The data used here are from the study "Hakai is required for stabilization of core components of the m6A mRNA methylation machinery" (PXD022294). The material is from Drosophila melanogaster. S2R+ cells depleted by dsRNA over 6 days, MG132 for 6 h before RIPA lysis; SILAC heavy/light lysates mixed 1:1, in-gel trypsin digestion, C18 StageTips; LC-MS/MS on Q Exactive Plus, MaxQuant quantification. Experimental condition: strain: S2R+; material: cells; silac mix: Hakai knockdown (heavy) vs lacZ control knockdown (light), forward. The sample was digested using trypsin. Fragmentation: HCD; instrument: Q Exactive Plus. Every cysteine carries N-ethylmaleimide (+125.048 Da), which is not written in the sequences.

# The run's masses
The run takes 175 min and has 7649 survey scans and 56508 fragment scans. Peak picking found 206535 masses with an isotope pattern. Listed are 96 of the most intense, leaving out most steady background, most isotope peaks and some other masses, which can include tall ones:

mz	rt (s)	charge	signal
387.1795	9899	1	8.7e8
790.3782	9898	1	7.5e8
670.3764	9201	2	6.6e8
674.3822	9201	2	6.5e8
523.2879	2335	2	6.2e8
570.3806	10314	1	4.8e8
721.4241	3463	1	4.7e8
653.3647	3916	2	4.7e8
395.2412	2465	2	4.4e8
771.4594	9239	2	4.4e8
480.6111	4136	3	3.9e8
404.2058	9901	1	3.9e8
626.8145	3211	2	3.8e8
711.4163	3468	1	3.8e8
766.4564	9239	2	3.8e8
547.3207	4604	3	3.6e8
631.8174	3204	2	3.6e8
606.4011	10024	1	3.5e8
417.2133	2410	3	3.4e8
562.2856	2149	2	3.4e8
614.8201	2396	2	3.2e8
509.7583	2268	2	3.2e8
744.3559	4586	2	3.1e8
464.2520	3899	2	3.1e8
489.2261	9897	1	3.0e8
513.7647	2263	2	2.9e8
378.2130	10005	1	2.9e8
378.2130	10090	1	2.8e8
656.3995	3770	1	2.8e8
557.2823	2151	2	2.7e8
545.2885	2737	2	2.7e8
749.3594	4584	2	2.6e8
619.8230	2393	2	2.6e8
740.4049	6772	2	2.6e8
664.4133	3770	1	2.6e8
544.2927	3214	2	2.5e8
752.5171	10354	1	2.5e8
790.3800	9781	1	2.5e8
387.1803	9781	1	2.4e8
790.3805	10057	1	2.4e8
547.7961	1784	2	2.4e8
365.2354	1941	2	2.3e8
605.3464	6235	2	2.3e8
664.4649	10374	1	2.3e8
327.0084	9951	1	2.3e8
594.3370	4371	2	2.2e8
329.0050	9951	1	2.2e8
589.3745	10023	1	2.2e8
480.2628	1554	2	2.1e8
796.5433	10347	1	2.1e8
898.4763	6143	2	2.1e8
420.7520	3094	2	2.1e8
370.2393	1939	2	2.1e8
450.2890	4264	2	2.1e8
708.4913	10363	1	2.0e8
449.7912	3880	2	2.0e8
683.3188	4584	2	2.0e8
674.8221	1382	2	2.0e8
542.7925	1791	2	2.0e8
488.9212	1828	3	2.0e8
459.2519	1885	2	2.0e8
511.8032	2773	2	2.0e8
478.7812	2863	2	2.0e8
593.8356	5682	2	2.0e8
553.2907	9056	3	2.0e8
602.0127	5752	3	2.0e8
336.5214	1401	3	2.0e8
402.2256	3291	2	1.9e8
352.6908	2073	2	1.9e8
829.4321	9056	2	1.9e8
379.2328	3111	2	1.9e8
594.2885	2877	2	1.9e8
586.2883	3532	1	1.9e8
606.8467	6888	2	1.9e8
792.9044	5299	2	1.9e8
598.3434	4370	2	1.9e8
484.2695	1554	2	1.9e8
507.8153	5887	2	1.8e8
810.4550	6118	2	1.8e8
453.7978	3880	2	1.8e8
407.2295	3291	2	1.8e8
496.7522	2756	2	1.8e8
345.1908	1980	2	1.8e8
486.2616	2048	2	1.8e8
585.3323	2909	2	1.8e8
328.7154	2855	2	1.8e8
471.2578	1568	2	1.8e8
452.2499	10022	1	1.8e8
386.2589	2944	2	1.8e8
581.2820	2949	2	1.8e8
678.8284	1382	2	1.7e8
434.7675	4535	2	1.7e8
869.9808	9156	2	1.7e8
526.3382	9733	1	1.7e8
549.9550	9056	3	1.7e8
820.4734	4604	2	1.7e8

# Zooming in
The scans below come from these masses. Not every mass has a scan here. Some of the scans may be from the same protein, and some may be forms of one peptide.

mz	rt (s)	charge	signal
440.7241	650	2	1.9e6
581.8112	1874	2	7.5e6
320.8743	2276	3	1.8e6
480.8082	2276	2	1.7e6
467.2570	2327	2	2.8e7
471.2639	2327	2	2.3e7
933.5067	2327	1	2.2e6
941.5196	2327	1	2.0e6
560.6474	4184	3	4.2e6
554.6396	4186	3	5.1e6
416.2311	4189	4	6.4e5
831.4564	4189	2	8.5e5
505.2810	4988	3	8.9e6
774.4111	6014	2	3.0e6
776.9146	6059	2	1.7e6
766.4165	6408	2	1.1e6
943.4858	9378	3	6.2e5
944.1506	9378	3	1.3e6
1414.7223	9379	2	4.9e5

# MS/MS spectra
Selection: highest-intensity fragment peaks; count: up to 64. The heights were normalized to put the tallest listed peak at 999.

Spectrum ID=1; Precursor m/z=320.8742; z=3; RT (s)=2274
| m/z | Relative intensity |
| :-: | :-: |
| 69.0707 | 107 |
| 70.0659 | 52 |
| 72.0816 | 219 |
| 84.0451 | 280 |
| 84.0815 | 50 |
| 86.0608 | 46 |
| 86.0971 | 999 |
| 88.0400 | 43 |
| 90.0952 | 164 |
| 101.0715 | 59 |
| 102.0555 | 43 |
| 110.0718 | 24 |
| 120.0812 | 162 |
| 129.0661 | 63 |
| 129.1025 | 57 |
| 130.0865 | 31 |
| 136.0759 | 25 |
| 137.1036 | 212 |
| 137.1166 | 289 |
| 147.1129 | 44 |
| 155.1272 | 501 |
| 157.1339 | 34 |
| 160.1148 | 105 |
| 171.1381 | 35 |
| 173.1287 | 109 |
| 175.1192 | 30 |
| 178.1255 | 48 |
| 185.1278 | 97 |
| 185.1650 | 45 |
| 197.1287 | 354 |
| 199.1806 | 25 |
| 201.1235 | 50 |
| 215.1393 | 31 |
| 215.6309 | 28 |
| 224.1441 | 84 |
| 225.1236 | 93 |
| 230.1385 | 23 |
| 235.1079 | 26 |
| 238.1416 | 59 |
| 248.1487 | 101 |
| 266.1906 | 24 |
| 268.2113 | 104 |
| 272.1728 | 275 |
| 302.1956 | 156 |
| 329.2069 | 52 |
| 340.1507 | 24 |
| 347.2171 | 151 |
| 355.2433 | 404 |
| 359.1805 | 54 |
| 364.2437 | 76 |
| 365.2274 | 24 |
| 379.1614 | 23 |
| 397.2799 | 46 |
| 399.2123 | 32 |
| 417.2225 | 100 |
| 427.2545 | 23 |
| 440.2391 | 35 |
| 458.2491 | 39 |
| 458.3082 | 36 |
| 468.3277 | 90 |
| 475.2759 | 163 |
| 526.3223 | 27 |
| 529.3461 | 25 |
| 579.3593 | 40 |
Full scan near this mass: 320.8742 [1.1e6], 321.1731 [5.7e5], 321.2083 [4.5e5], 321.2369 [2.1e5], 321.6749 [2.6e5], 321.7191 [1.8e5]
Annotated peaks:
  155.1272 y1 +K[+8.0142]
  268.2113 y2 +L
  355.2433 y3 +S
  178.1255 y3^2
  468.3277 y4 +I
  365.2274 b3 +EK[+8.0142]V
  137.1166 y1-H2O
  579.3593 y5-NH3
  248.1487 b2-H2O
  347.2171 b3-H2O
  475.2759 b4-H2O
  238.1416 b4-H2O^2
  102.0555 a1
  173.1287 internal IS-CO
  201.1235 internal IS
  364.2437 internal K[+8.0142]VQ
  72.0816 immonium V
  84.0451 immonium E-H2O
  86.0971 immonium L/I
  101.0715 immonium Q
Assignment: EK[+8.0142]VQISLK[+8.0142] [99%]
Source protein: Nicotinate phosphoribosyltransferase (Naprt, Q9VQX4)

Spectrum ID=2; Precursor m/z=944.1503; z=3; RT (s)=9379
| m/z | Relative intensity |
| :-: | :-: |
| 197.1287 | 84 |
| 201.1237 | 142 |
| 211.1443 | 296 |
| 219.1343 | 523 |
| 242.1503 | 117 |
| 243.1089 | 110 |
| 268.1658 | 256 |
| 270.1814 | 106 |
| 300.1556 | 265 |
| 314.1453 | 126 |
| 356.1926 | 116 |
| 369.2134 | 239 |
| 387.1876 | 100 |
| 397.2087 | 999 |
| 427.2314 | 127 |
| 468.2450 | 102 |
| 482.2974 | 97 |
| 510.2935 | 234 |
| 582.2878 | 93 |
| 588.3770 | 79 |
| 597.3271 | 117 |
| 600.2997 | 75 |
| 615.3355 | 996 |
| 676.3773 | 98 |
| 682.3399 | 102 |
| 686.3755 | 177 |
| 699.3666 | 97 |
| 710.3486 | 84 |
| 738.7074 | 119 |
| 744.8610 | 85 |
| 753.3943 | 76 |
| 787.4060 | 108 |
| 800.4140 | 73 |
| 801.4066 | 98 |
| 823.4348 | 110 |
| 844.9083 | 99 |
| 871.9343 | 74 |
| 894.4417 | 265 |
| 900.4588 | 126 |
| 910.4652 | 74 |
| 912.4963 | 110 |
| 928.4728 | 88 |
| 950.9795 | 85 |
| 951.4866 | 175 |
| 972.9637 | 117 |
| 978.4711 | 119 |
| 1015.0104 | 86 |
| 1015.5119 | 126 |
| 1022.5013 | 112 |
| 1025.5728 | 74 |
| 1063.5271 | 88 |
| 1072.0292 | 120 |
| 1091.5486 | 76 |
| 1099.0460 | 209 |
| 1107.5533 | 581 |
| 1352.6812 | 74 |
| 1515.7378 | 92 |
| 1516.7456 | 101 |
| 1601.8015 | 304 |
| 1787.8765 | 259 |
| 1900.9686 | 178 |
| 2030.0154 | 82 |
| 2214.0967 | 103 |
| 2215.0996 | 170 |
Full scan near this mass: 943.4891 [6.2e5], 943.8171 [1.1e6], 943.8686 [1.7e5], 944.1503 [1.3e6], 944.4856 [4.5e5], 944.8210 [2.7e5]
Annotated peaks:
  219.1343 y2 +LS
  615.3355 y6
  686.3755 y7 +A
  800.4140 y8 +N
  928.4728 y9 +Q
  270.1814 b3 +VAV
  699.3666 b7
  744.8610 b13^2
  1601.8015 b14 +L
  801.4066 b14^2
  1787.8765 b15 +W
  894.4417 b15^2
  1900.9686 b16 +L
  950.9795 b16^2
  1015.0104 b17^2 +Q
  1072.0292 b18^2 +N
  2214.0967 b19 +A
  1107.5533 b19^2
  201.1237 y2-H2O
  387.1876 y4-H2O
  597.3271 y6-H2O
  910.4652 y9-H2O
  682.3399 b7-NH3
  1063.5271 b18-NH3^2
  1099.0460 b19-NH3^2
  211.1443 internal PI
  242.1503 internal LQ
  243.1089 internal QN
  268.1658 internal PIG
  300.1556 internal IGE
  314.1453 internal QNA
  356.1926 internal LQN
  397.2087 internal PIGE
  427.2314 internal LQNA
  510.2935 internal PIGEL
  951.4866 b16^2 isotope
  1015.5119 b17^2 isotope
  2215.0996 b19 isotope
Assignment: VAVSDNLYNFIHDLWLQNAPIGELS at M+2 [90%]
Source protein: Nicotinate phosphoribosyltransferase (Naprt, Q9VQX4)

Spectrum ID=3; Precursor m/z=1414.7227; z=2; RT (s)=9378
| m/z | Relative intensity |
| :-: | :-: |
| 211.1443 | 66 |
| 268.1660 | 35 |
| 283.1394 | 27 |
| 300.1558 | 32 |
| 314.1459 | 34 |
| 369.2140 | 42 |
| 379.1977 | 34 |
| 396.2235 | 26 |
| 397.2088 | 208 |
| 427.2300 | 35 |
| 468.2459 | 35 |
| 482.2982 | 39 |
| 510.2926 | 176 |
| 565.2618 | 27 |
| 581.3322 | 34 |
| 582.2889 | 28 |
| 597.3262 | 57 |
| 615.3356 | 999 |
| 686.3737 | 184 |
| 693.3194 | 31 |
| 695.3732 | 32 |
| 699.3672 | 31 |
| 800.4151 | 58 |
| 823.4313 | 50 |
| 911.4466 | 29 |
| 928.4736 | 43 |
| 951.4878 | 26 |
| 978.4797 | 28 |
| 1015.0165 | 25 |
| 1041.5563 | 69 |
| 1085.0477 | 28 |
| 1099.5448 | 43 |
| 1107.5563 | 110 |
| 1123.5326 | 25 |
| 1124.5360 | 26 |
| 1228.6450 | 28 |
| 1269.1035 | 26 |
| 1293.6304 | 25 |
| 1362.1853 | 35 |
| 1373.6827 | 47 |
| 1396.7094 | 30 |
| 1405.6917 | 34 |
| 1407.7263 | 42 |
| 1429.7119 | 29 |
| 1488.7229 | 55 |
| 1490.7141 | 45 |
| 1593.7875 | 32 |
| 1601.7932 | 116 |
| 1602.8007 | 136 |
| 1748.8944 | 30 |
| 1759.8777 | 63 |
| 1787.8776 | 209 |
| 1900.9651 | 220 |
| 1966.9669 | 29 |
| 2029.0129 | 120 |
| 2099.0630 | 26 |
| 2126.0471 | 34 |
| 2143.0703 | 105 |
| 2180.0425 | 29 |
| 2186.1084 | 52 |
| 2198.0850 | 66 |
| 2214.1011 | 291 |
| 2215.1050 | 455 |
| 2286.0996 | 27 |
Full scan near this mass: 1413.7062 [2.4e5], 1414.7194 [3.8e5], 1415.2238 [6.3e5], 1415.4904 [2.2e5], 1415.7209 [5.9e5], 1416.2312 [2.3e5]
Annotated peaks:
  615.3356 y6
  686.3737 y7 +A
  800.4151 y8 +N
  928.4736 y9 +Q
  1041.5563 y10 +L
  699.3672 b7
  1123.5326 b10 +YNF
  1373.6827 b12 +IH
  1488.7229 b13 +D
  1601.7932 b14 +L
  1787.8776 b15 +W
  1900.9651 b16 +L
  2029.0129 b17 +Q
  1015.0165 b17^2
  2143.0703 b18 +N
  2214.1011 b19 +A
  1107.5563 b19^2
  1362.1853 b24^2
  597.3262 y6-H2O
  911.4466 y9-NH3
  2126.0471 b18-NH3
  1759.8777 a15
  2186.1084 a19
  1405.6917 prec-H2O^2
  211.1443 internal PI
  268.1660 internal PIG
  283.1394 internal NAP
  300.1558 internal IGE
  314.1459 internal QNA
  396.2235 internal NAPI
  397.2088 internal PIGE
  427.2300 internal LQNA
  510.2926 internal PIGEL
  1124.5360 b10 isotope
  1602.8007 b14 isotope
  2215.1050 b19 isotope
Assignment: VAVSDNLYNFIHDLWLQNAPIGELS [99%]
Source protein: Nicotinate phosphoribosyltransferase (Naprt, Q9VQX4)

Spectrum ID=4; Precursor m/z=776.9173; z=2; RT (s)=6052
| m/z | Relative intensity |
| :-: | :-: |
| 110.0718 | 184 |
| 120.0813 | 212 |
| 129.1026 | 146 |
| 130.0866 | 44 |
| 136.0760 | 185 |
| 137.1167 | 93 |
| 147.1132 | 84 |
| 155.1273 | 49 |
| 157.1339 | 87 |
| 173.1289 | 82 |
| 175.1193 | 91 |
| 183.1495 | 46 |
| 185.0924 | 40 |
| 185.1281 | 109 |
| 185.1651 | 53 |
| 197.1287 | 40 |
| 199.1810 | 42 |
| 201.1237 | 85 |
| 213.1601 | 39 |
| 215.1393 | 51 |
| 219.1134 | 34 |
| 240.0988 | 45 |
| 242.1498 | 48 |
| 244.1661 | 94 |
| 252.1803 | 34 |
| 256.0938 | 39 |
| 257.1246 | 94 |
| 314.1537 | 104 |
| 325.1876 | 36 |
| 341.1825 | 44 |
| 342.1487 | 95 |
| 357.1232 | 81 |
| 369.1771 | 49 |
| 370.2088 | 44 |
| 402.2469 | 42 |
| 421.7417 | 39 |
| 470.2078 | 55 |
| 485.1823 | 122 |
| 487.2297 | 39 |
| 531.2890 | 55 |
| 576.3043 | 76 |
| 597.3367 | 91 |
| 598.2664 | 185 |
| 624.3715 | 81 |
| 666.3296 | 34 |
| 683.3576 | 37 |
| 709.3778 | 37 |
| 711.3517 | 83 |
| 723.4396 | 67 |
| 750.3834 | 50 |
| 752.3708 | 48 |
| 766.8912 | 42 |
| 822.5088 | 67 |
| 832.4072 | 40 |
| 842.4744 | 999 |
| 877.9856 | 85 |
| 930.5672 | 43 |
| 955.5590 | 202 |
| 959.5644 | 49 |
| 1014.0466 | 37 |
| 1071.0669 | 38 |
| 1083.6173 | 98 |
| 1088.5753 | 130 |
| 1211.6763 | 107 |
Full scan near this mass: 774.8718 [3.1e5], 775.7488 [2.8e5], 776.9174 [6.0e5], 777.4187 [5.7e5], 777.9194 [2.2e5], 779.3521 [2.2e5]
Annotated peaks:
  175.1193 y1 +R
  402.2469 y3 +QV
  531.2890 y4 +E
  842.4744 y7 +PTL
  421.7417 y7^2
  955.5590 y8 +L
  1083.6173 y9 +Q
  1211.6763 y10 +Q
  342.1487 b2 +IC
  470.2078 b3 +Q
  598.2664 b4 +Q
  711.3517 b5 +L
  597.3367 y10-H2O^2
  314.1537 a2
  683.3576 a5
  370.2088 internal QQL
  485.1823 internal CQQ
Assignment: ICQQLPTLEQVR [99%]
Source protein: Nicotinate phosphoribosyltransferase (Naprt, Q9VQX4)

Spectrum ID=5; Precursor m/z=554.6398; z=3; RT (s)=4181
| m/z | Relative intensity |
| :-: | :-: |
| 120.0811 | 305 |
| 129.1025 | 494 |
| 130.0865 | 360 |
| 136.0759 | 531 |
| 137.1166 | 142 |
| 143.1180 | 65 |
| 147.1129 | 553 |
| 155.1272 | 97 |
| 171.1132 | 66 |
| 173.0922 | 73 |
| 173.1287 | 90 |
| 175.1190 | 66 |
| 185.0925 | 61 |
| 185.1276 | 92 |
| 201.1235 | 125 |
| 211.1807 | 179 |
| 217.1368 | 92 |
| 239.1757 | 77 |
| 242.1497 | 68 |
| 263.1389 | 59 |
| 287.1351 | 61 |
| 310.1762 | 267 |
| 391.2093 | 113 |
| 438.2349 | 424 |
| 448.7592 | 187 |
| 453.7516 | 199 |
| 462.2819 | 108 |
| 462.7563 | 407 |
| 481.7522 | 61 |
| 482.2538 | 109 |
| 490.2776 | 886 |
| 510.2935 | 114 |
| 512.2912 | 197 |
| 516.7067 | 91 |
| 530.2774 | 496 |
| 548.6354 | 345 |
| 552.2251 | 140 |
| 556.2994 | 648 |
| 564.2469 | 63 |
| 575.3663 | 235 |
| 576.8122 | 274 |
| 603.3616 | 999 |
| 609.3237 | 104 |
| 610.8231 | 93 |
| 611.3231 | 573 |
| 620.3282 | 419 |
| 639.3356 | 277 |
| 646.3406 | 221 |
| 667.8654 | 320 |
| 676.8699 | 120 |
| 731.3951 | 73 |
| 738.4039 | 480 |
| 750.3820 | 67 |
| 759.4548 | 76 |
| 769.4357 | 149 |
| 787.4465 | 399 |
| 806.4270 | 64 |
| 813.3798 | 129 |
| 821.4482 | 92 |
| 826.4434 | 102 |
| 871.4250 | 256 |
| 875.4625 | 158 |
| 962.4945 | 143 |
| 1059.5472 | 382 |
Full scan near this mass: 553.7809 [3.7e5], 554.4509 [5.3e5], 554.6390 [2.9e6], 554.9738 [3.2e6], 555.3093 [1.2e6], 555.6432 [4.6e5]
Annotated peaks:
  147.1129 y1 +K
  310.1762 y2 +Y
  510.2935 y4 +SL
  639.3356 y5 +E
  738.4039 y6 +V
  875.4625 y7 +H
  438.2349 y7^2
  962.4945 y8 +S
  481.7522 y8^2
  1059.5472 y9 +P
  530.2774 y9^2
  391.2093 b3 +RAY
  490.2776 b4 +V
  603.3616 b5 +I
  787.4465 b7 +PS
  462.7563 b8^2 +H
  512.2912 b9^2 +V
  576.8122 b10^2 +E
  620.3282 b11^2 +S
  676.8699 b12^2 +L
  129.1025 y1-H2O
  130.0865 y1-NH3
  769.4357 b7-H2O
  453.7516 b8-H2O^2
  611.3231 b11-H2O^2
  667.8654 b12-H2O^2
  462.2819 a4
  575.3663 a5
  759.4548 a7
  548.6354 prec-H2O^3
  173.1287 internal SL-CO
  185.0925 internal PS
  201.1235 internal SL
  263.1389 internal YV
  136.0759 immonium Y
Assignment: RAYVIPSHVESLYK [99%]
Source protein: Nicotinate phosphoribosyltransferase (Naprt, Q9VQX4)

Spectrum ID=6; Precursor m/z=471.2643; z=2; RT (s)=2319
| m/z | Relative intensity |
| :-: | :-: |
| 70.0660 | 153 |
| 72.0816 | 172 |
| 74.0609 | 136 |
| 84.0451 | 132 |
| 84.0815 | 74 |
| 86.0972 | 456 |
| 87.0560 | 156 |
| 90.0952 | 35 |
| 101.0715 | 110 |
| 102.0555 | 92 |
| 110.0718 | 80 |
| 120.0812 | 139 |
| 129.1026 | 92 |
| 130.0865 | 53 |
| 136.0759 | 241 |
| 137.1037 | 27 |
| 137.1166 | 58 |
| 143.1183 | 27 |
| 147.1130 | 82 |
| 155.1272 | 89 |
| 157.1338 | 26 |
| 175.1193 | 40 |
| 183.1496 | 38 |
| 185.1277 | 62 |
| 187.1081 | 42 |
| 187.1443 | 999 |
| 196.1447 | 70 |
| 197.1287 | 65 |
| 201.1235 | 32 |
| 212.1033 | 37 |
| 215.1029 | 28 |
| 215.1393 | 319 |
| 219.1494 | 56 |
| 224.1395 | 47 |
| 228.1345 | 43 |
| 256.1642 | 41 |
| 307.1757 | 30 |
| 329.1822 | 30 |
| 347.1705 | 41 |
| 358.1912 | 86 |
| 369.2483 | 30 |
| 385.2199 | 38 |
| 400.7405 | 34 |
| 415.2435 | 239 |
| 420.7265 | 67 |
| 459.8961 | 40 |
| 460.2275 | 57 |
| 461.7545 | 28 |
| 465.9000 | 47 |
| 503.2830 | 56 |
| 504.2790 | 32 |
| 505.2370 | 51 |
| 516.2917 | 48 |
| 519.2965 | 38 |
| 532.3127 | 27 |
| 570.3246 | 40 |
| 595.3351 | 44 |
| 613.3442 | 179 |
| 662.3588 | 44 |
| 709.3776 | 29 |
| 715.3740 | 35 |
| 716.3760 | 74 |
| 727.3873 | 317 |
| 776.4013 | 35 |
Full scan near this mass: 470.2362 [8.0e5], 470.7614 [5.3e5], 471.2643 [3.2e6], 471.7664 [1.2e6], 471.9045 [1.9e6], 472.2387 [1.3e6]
Annotated peaks:
  155.1272 y1 +K[+8.0142]
  415.2435 y3 +PY
  516.2917 y4 +T
  613.3442 y5 +P
  307.1757 y5^2
  727.3873 y6 +N
  215.1393 b2 +TL
  329.1822 b3 +N
  137.1166 y1-H2O
  595.3351 y5-H2O
  709.3776 y6-H2O
  197.1287 b2-H2O
  74.0609 a1
  187.1443 a2
  212.1033 internal NP
  228.1345 internal LN
  70.0660 immonium P
  86.0972 immonium L/I
  87.0560 immonium N
  136.0759 immonium Y
Assignment: TLNPTPYK[+8.0142] [99%]
Source protein: Nicotinate phosphoribosyltransferase (Naprt, Q9VQX4)

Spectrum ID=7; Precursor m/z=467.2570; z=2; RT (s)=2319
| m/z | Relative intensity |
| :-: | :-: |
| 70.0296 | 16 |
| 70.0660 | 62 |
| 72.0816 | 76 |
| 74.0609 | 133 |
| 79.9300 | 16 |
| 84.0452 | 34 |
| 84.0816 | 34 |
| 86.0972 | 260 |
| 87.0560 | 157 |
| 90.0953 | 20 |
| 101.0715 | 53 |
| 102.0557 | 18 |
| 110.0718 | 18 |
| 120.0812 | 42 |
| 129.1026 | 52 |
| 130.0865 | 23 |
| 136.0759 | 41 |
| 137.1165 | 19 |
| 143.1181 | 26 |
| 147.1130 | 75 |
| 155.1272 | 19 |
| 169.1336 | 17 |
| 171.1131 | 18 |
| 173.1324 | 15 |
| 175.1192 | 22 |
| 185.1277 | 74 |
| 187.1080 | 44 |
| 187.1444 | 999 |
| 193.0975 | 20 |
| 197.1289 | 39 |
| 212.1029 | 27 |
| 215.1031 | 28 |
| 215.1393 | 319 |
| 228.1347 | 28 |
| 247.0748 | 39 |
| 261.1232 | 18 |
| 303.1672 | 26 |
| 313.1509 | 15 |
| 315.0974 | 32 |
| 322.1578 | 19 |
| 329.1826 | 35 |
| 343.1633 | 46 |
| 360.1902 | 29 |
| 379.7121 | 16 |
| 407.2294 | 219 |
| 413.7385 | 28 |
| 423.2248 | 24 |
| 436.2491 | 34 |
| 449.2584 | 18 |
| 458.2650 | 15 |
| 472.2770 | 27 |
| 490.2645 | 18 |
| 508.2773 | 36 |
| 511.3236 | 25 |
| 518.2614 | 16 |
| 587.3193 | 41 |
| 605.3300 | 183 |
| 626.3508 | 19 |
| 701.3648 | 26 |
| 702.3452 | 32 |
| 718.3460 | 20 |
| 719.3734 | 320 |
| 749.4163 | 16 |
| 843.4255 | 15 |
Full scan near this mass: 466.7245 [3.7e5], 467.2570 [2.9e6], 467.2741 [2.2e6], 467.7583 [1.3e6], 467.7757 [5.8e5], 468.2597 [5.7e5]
Compared with scan 6, the neutral mass is about 8.01 Da lighter. The peaks in common include that scan's b2 and b3. Shifted by that mass, divided by the ion's charge: scan 6's y1 to 147.1130, y3 to 407.2294, y4 to 508.2773, y5 to 605.3300, y5^2 to 303.1672.
Annotated peaks:
  147.1130 y1 +K
  407.2294 y3 +PY
  508.2773 y4 +T
  605.3300 y5 +P
  303.1672 y5^2
  719.3734 y6 +N
  360.1902 y6^2
  215.1393 b2 +TL
  329.1826 b3 +N
  129.1026 y1-H2O
  130.0865 y1-NH3
  490.2645 y4-H2O
  587.3193 y5-H2O
  701.3648 y6-H2O
  702.3452 y6-NH3
  197.1289 b2-H2O
  74.0609 a1
  187.1444 a2
  212.1029 internal NP
  228.1347 internal LN
  261.1232 internal PY
  313.1509 internal NPT
  70.0660 immonium P
  84.0816 immonium K-NH3
  86.0972 immonium L/I
  87.0560 immonium N
  136.0759 immonium Y
Assignment: TLNPTPYK [99%]
Source protein: Nicotinate phosphoribosyltransferase (Naprt, Q9VQX4)

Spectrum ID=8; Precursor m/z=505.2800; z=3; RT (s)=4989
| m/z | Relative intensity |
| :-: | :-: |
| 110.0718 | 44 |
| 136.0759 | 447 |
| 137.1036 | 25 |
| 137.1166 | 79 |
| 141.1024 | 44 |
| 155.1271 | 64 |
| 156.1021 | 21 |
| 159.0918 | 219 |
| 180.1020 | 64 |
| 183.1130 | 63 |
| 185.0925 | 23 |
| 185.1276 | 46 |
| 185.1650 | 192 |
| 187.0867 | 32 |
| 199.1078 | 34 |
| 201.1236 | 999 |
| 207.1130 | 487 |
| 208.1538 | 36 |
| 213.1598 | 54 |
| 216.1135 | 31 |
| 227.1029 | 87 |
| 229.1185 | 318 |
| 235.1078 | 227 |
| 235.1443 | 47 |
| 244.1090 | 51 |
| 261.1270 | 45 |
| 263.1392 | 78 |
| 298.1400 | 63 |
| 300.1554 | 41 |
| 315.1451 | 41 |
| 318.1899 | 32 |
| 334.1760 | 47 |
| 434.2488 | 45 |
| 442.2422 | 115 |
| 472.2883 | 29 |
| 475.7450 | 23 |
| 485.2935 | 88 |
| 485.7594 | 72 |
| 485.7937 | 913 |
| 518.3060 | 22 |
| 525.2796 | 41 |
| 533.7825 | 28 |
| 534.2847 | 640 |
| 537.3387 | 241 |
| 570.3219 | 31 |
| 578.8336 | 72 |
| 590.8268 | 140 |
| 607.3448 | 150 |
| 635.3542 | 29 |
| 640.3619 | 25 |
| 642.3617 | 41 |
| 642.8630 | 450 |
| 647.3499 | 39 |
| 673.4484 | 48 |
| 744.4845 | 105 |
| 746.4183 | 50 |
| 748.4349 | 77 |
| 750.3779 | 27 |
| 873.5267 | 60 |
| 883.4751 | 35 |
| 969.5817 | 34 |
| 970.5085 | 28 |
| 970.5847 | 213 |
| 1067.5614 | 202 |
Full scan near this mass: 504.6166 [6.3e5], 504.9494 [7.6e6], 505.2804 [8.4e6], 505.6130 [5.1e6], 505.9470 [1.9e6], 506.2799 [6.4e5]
Annotated peaks:
  155.1271 y1 +K[+8.0142]
  318.1899 y2 +Y
  518.3060 y4 +SL
  647.3499 y5 +E
  746.4183 y6 +V
  883.4751 y7 +H
  442.2422 y7^2
  970.5085 y8 +S
  485.7594 y8^2
  1067.5614 y9 +P
  534.2847 y9^2
  590.8268 y10^2 +I
  640.3619 y11^2 +V
  235.1078 b2 +AY
  334.1760 b3 +V
  137.1166 y1-H2O
  525.2796 y9-H2O^2
  207.1130 a2
  110.0718 immonium H
  136.0759 immonium Y
Assignment: AYVIPSHVESLYK[+8.0142] [99%]
Source protein: Nicotinate phosphoribosyltransferase (Naprt, Q9VQX4)

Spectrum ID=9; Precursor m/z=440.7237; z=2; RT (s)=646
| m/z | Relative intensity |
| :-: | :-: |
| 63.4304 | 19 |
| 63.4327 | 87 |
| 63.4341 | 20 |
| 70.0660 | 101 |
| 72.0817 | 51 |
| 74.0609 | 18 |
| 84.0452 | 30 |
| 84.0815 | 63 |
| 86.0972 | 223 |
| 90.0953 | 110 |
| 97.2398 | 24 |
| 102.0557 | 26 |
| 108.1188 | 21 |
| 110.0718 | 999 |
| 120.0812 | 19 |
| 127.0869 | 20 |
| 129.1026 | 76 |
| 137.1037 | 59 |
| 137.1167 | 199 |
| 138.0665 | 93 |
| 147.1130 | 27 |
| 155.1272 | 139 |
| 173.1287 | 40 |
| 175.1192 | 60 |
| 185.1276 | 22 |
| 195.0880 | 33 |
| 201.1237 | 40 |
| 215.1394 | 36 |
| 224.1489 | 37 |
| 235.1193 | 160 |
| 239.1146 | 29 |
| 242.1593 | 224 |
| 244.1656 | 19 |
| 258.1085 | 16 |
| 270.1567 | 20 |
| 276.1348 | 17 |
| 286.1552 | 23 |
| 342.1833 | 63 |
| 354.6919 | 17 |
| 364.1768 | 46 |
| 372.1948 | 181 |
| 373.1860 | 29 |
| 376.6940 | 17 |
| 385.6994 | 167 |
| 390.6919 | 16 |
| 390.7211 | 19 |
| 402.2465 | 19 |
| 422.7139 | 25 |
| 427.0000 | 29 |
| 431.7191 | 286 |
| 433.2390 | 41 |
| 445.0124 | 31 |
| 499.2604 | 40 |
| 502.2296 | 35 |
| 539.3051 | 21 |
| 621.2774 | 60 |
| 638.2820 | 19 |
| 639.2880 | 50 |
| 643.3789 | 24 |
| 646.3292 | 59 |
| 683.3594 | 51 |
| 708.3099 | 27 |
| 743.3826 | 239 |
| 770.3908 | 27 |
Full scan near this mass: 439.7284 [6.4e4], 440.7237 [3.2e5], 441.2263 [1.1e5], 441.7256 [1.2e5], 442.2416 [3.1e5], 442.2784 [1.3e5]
Annotated peaks:
  155.1272 y1 +K[+8.0142]
  242.1593 y2 +S
  499.2604 y4 +QE
  646.3292 y5 +F
  743.3826 y6 +P
  372.1948 y6^2
  235.1193 b2 +HP
  639.2880 b5 +FQE
  137.1167 y1-H2O
  224.1489 y2-H2O
  364.1768 b3-H2O
  621.2774 b5-H2O
  708.3099 b6-H2O
  431.7191 prec-H2O^2
  258.1085 internal QE
  276.1348 internal FQ
  373.1860 internal PFQ
  502.2296 internal PFQE
  70.0660 immonium P
  84.0452 immonium E-H2O
  102.0557 immonium E
  110.0718 immonium H
  120.0812 immonium F
Assignment: HPFQESK[+8.0142] [99%]
Source protein: Nicotinate phosphoribosyltransferase (Naprt, Q9VQX4)

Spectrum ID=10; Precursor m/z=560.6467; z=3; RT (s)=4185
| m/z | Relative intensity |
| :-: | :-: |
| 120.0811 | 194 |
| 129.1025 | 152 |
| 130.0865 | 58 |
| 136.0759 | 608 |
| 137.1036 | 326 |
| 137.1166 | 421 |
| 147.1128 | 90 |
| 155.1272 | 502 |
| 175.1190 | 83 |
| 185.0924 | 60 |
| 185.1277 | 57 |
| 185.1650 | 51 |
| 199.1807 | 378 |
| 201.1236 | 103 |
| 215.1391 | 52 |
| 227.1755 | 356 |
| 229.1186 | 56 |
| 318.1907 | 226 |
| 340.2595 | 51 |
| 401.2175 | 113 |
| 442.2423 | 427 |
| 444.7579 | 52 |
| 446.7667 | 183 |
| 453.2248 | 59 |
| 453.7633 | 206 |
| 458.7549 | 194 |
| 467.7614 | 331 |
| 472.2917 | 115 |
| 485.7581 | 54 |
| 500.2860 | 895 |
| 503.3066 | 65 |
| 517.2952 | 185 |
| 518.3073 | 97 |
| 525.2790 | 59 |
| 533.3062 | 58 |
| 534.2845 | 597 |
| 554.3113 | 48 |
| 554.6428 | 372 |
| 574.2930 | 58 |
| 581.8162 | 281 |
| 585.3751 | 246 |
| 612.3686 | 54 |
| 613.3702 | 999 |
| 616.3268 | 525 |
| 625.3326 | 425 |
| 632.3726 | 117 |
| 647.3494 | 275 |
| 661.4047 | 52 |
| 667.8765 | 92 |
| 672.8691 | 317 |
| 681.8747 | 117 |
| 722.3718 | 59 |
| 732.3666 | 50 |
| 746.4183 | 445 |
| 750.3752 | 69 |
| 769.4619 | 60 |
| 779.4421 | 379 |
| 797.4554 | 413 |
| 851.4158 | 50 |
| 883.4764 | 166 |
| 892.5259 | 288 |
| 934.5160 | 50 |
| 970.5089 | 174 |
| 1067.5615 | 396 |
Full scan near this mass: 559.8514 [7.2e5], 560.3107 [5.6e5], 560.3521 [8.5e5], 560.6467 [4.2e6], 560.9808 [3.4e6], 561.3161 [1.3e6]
Relative to scan 8, the neutral mass is about 166.10 Da heavier. Recurring here: scan 8's y5, y6, y7, y7^2, y8, y8^2, y9 and y9^2. Moved by the same mass: that scan's b2 to 401.2175 (b3 here), b3 to 500.2860 (b4 here).
Annotated peaks:
  155.1272 y1 +K[+8.0142]
  318.1907 y2 +Y
  518.3073 y4 +SL
  647.3494 y5 +E
  746.4183 y6 +V
  883.4764 y7 +H
  442.2423 y7^2
  970.5089 y8 +S
  485.7581 y8^2
  1067.5615 y9 +P
  534.2845 y9^2
  401.2175 b3 +R[+10.0083]AY
  500.2860 b4 +V
  613.3702 b5 +I
  797.4554 b7 +PS
  934.5160 b8 +H
  467.7614 b8^2
  517.2952 b9^2 +V
  581.8162 b10^2 +E
  625.3326 b11^2 +S
  681.8747 b12^2 +L
  137.1166 y1-H2O
  525.2790 y9-H2O^2
  779.4421 b7-H2O
  458.7549 b8-H2O^2
  616.3268 b11-H2O^2
  672.8691 b12-H2O^2
  472.2917 a4
  585.3751 a5
  769.4619 a7
  554.6428 prec-H2O^3
  185.0924 internal PS
  201.1236 internal SL
  229.1186 internal VE
  136.0759 immonium Y
Assignment: R[+10.0083]AYVIPSHVESLYK[+8.0142] [99%]
Source protein: Nicotinate phosphoribosyltransferase (Naprt, Q9VQX4)

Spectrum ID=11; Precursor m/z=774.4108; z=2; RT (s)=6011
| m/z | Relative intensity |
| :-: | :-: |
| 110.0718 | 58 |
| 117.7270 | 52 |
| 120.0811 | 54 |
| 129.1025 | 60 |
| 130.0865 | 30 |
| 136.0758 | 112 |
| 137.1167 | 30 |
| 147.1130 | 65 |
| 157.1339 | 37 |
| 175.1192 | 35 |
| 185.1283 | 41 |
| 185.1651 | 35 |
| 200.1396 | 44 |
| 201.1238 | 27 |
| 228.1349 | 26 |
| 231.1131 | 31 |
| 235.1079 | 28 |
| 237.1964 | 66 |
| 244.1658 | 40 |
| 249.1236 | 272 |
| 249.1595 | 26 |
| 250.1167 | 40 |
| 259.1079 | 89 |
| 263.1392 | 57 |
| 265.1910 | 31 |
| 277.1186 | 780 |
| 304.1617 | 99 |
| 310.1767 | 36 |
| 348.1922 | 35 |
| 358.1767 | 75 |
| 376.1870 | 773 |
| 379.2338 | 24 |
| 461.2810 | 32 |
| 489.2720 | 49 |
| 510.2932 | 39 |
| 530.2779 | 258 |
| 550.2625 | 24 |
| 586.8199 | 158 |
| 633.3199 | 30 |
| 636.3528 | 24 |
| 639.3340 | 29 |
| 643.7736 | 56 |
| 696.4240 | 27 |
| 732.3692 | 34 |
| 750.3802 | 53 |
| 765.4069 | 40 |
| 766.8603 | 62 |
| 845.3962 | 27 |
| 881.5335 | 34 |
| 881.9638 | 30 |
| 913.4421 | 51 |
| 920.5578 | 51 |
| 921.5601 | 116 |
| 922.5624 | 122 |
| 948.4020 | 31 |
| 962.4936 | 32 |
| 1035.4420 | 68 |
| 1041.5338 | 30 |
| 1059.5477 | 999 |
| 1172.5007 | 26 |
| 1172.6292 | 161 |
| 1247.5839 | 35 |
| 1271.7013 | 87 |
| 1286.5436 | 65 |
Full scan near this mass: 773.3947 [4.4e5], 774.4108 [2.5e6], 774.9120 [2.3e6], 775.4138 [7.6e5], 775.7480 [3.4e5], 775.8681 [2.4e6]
Against scan 5, the neutral mass is about 114.09 Da lighter. Shared peaks include scan 5's y1, y2, y4, y5, y8, y9 and y9^2. Shifted by that mass: scan 5's b3 to 277.1186 (b2 here), b4 to 376.1870 (b3 here), b5 to 489.2720 (b4 here).
Annotated peaks:
  147.1130 y1 +K
  310.1767 y2 +Y
  510.2932 y4 +SL
  639.3340 y5 +E
  962.4936 y8 +SHV
  1059.5477 y9 +P
  530.2779 y9^2
  1172.6292 y10 +I
  586.8199 y10^2
  1271.7013 y11 +V
  636.3528 y11^2
  277.1186 b2 +[+42.0106]-AY
  376.1870 b3 +V
  489.2720 b4 +I
  129.1025 y1-H2O
  130.0865 y1-NH3
  1041.5338 y9-H2O
  259.1079 b2-H2O
  358.1767 b3-H2O
  249.1236 a2
  348.1922 a3
  765.4069 prec-H2O^2
  201.1238 internal SL
  263.1392 internal YV
  550.2625 internal PSHVE
  110.0718 immonium H
  136.0758 immonium Y
Assignment: [+42.0106]-AYVIPSHVESLYK [75%] or something else [25%]
Source protein: Nicotinate phosphoribosyltransferase (Naprt, Q9VQX4), if the peptide is right

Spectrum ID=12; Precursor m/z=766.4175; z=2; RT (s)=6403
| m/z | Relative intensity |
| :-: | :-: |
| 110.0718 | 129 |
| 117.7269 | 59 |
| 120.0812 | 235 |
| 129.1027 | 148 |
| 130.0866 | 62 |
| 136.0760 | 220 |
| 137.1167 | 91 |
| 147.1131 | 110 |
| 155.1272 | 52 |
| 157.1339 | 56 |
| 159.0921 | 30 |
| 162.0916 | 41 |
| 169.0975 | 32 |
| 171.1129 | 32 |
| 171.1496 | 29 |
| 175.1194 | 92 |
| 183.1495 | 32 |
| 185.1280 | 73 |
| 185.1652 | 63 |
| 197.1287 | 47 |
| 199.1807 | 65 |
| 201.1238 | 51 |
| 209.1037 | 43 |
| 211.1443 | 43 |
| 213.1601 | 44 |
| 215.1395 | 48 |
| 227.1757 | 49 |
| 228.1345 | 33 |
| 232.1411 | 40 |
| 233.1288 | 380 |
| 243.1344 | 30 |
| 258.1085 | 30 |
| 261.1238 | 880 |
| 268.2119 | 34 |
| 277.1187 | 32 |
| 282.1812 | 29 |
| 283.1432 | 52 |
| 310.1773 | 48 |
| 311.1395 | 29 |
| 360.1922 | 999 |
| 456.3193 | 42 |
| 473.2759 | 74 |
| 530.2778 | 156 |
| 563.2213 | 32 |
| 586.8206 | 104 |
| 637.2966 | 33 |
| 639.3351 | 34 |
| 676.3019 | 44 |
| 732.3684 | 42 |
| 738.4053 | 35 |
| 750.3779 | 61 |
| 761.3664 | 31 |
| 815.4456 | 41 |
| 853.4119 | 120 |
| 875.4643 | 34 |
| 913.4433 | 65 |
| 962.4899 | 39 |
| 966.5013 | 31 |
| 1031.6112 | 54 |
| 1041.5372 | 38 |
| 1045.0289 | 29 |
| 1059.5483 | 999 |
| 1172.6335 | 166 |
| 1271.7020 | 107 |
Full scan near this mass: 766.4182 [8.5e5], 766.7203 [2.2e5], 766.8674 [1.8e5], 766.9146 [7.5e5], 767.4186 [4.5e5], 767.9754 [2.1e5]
Against scan 5, the neutral mass is about 130.08 Da lighter. Recurring here: that scan's y1, y2, y5, y6, y7, y8, y9 and y9^2. Shifted by that mass: that scan's b4 to 360.1922 (b3 here), b5 to 473.2759 (b4 here).
Annotated peaks:
  147.1131 y1 +K
  310.1773 y2 +Y
  639.3351 y5 +ESL
  738.4053 y6 +V
  875.4643 y7 +H
  962.4899 y8 +S
  1059.5483 y9 +P
  530.2778 y9^2
  1172.6335 y10 +I
  586.8206 y10^2
  1271.7020 y11 +V
  261.1238 b2 +[+26.0157]-AY
  360.1922 b3 +V
  473.2759 b4 +I
  129.1027 y1-H2O
  130.0866 y1-NH3
  1041.5372 y9-H2O
  233.1288 a2
  183.1495 internal IP-CO
  185.1652 internal VI-CO
  201.1238 internal SL
  211.1443 internal IP
  213.1601 internal VI
  637.2966 internal PSHVES
  110.0718 immonium H
  136.0760 immonium Y
Assignment: [+26.0157]-AYVIPSHVESLYK [80%] or something else [20%]
Source protein: Nicotinate phosphoribosyltransferase (Naprt, Q9VQX4), if the peptide is right

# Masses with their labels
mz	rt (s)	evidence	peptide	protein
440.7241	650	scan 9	HPFQESK[+8.0142]	Naprt
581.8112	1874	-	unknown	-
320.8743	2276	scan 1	EK[+8.0142]VQISLK[+8.0142]	Naprt
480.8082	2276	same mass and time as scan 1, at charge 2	EK[+8.0142]VQISLK[+8.0142]	Naprt
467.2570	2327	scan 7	TLNPTPYK	Naprt
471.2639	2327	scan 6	TLNPTPYK[+8.0142]	Naprt
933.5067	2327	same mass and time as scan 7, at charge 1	TLNPTPYK	Naprt
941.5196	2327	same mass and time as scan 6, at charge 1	TLNPTPYK[+8.0142]	Naprt
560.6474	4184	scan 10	R[+10.0083]AYVIPSHVESLYK[+8.0142]	Naprt
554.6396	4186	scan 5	RAYVIPSHVESLYK	Naprt
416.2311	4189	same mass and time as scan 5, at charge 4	RAYVIPSHVESLYK	Naprt
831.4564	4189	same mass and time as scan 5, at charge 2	RAYVIPSHVESLYK	Naprt
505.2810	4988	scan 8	AYVIPSHVESLYK[+8.0142]	Naprt
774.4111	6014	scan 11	[+42.0106]-AYVIPSHVESLYK (uncertain)	Naprt, if the peptide is right
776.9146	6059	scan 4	ICQQLPTLEQVR	Naprt
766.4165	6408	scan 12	[+26.0157]-AYVIPSHVESLYK (uncertain)	Naprt, if the peptide is right
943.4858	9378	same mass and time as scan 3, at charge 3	VAVSDNLYNFIHDLWLQNAPIGELS	Naprt
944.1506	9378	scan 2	VAVSDNLYNFIHDLWLQNAPIGELS at M+2	Naprt
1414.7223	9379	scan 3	VAVSDNLYNFIHDLWLQNAPIGELS	Naprt

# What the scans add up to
- Scans 1, 2, 3, 4, 5, 6, 7, 8, 9 and 10: 7 peptides of Nicotinate phosphoribosyltransferase (Naprt, Q9VQX4). These scans cover residues 467-487, 495-514 and 523-555 of its 555 residues. Scans 11 and 12 may belong here too.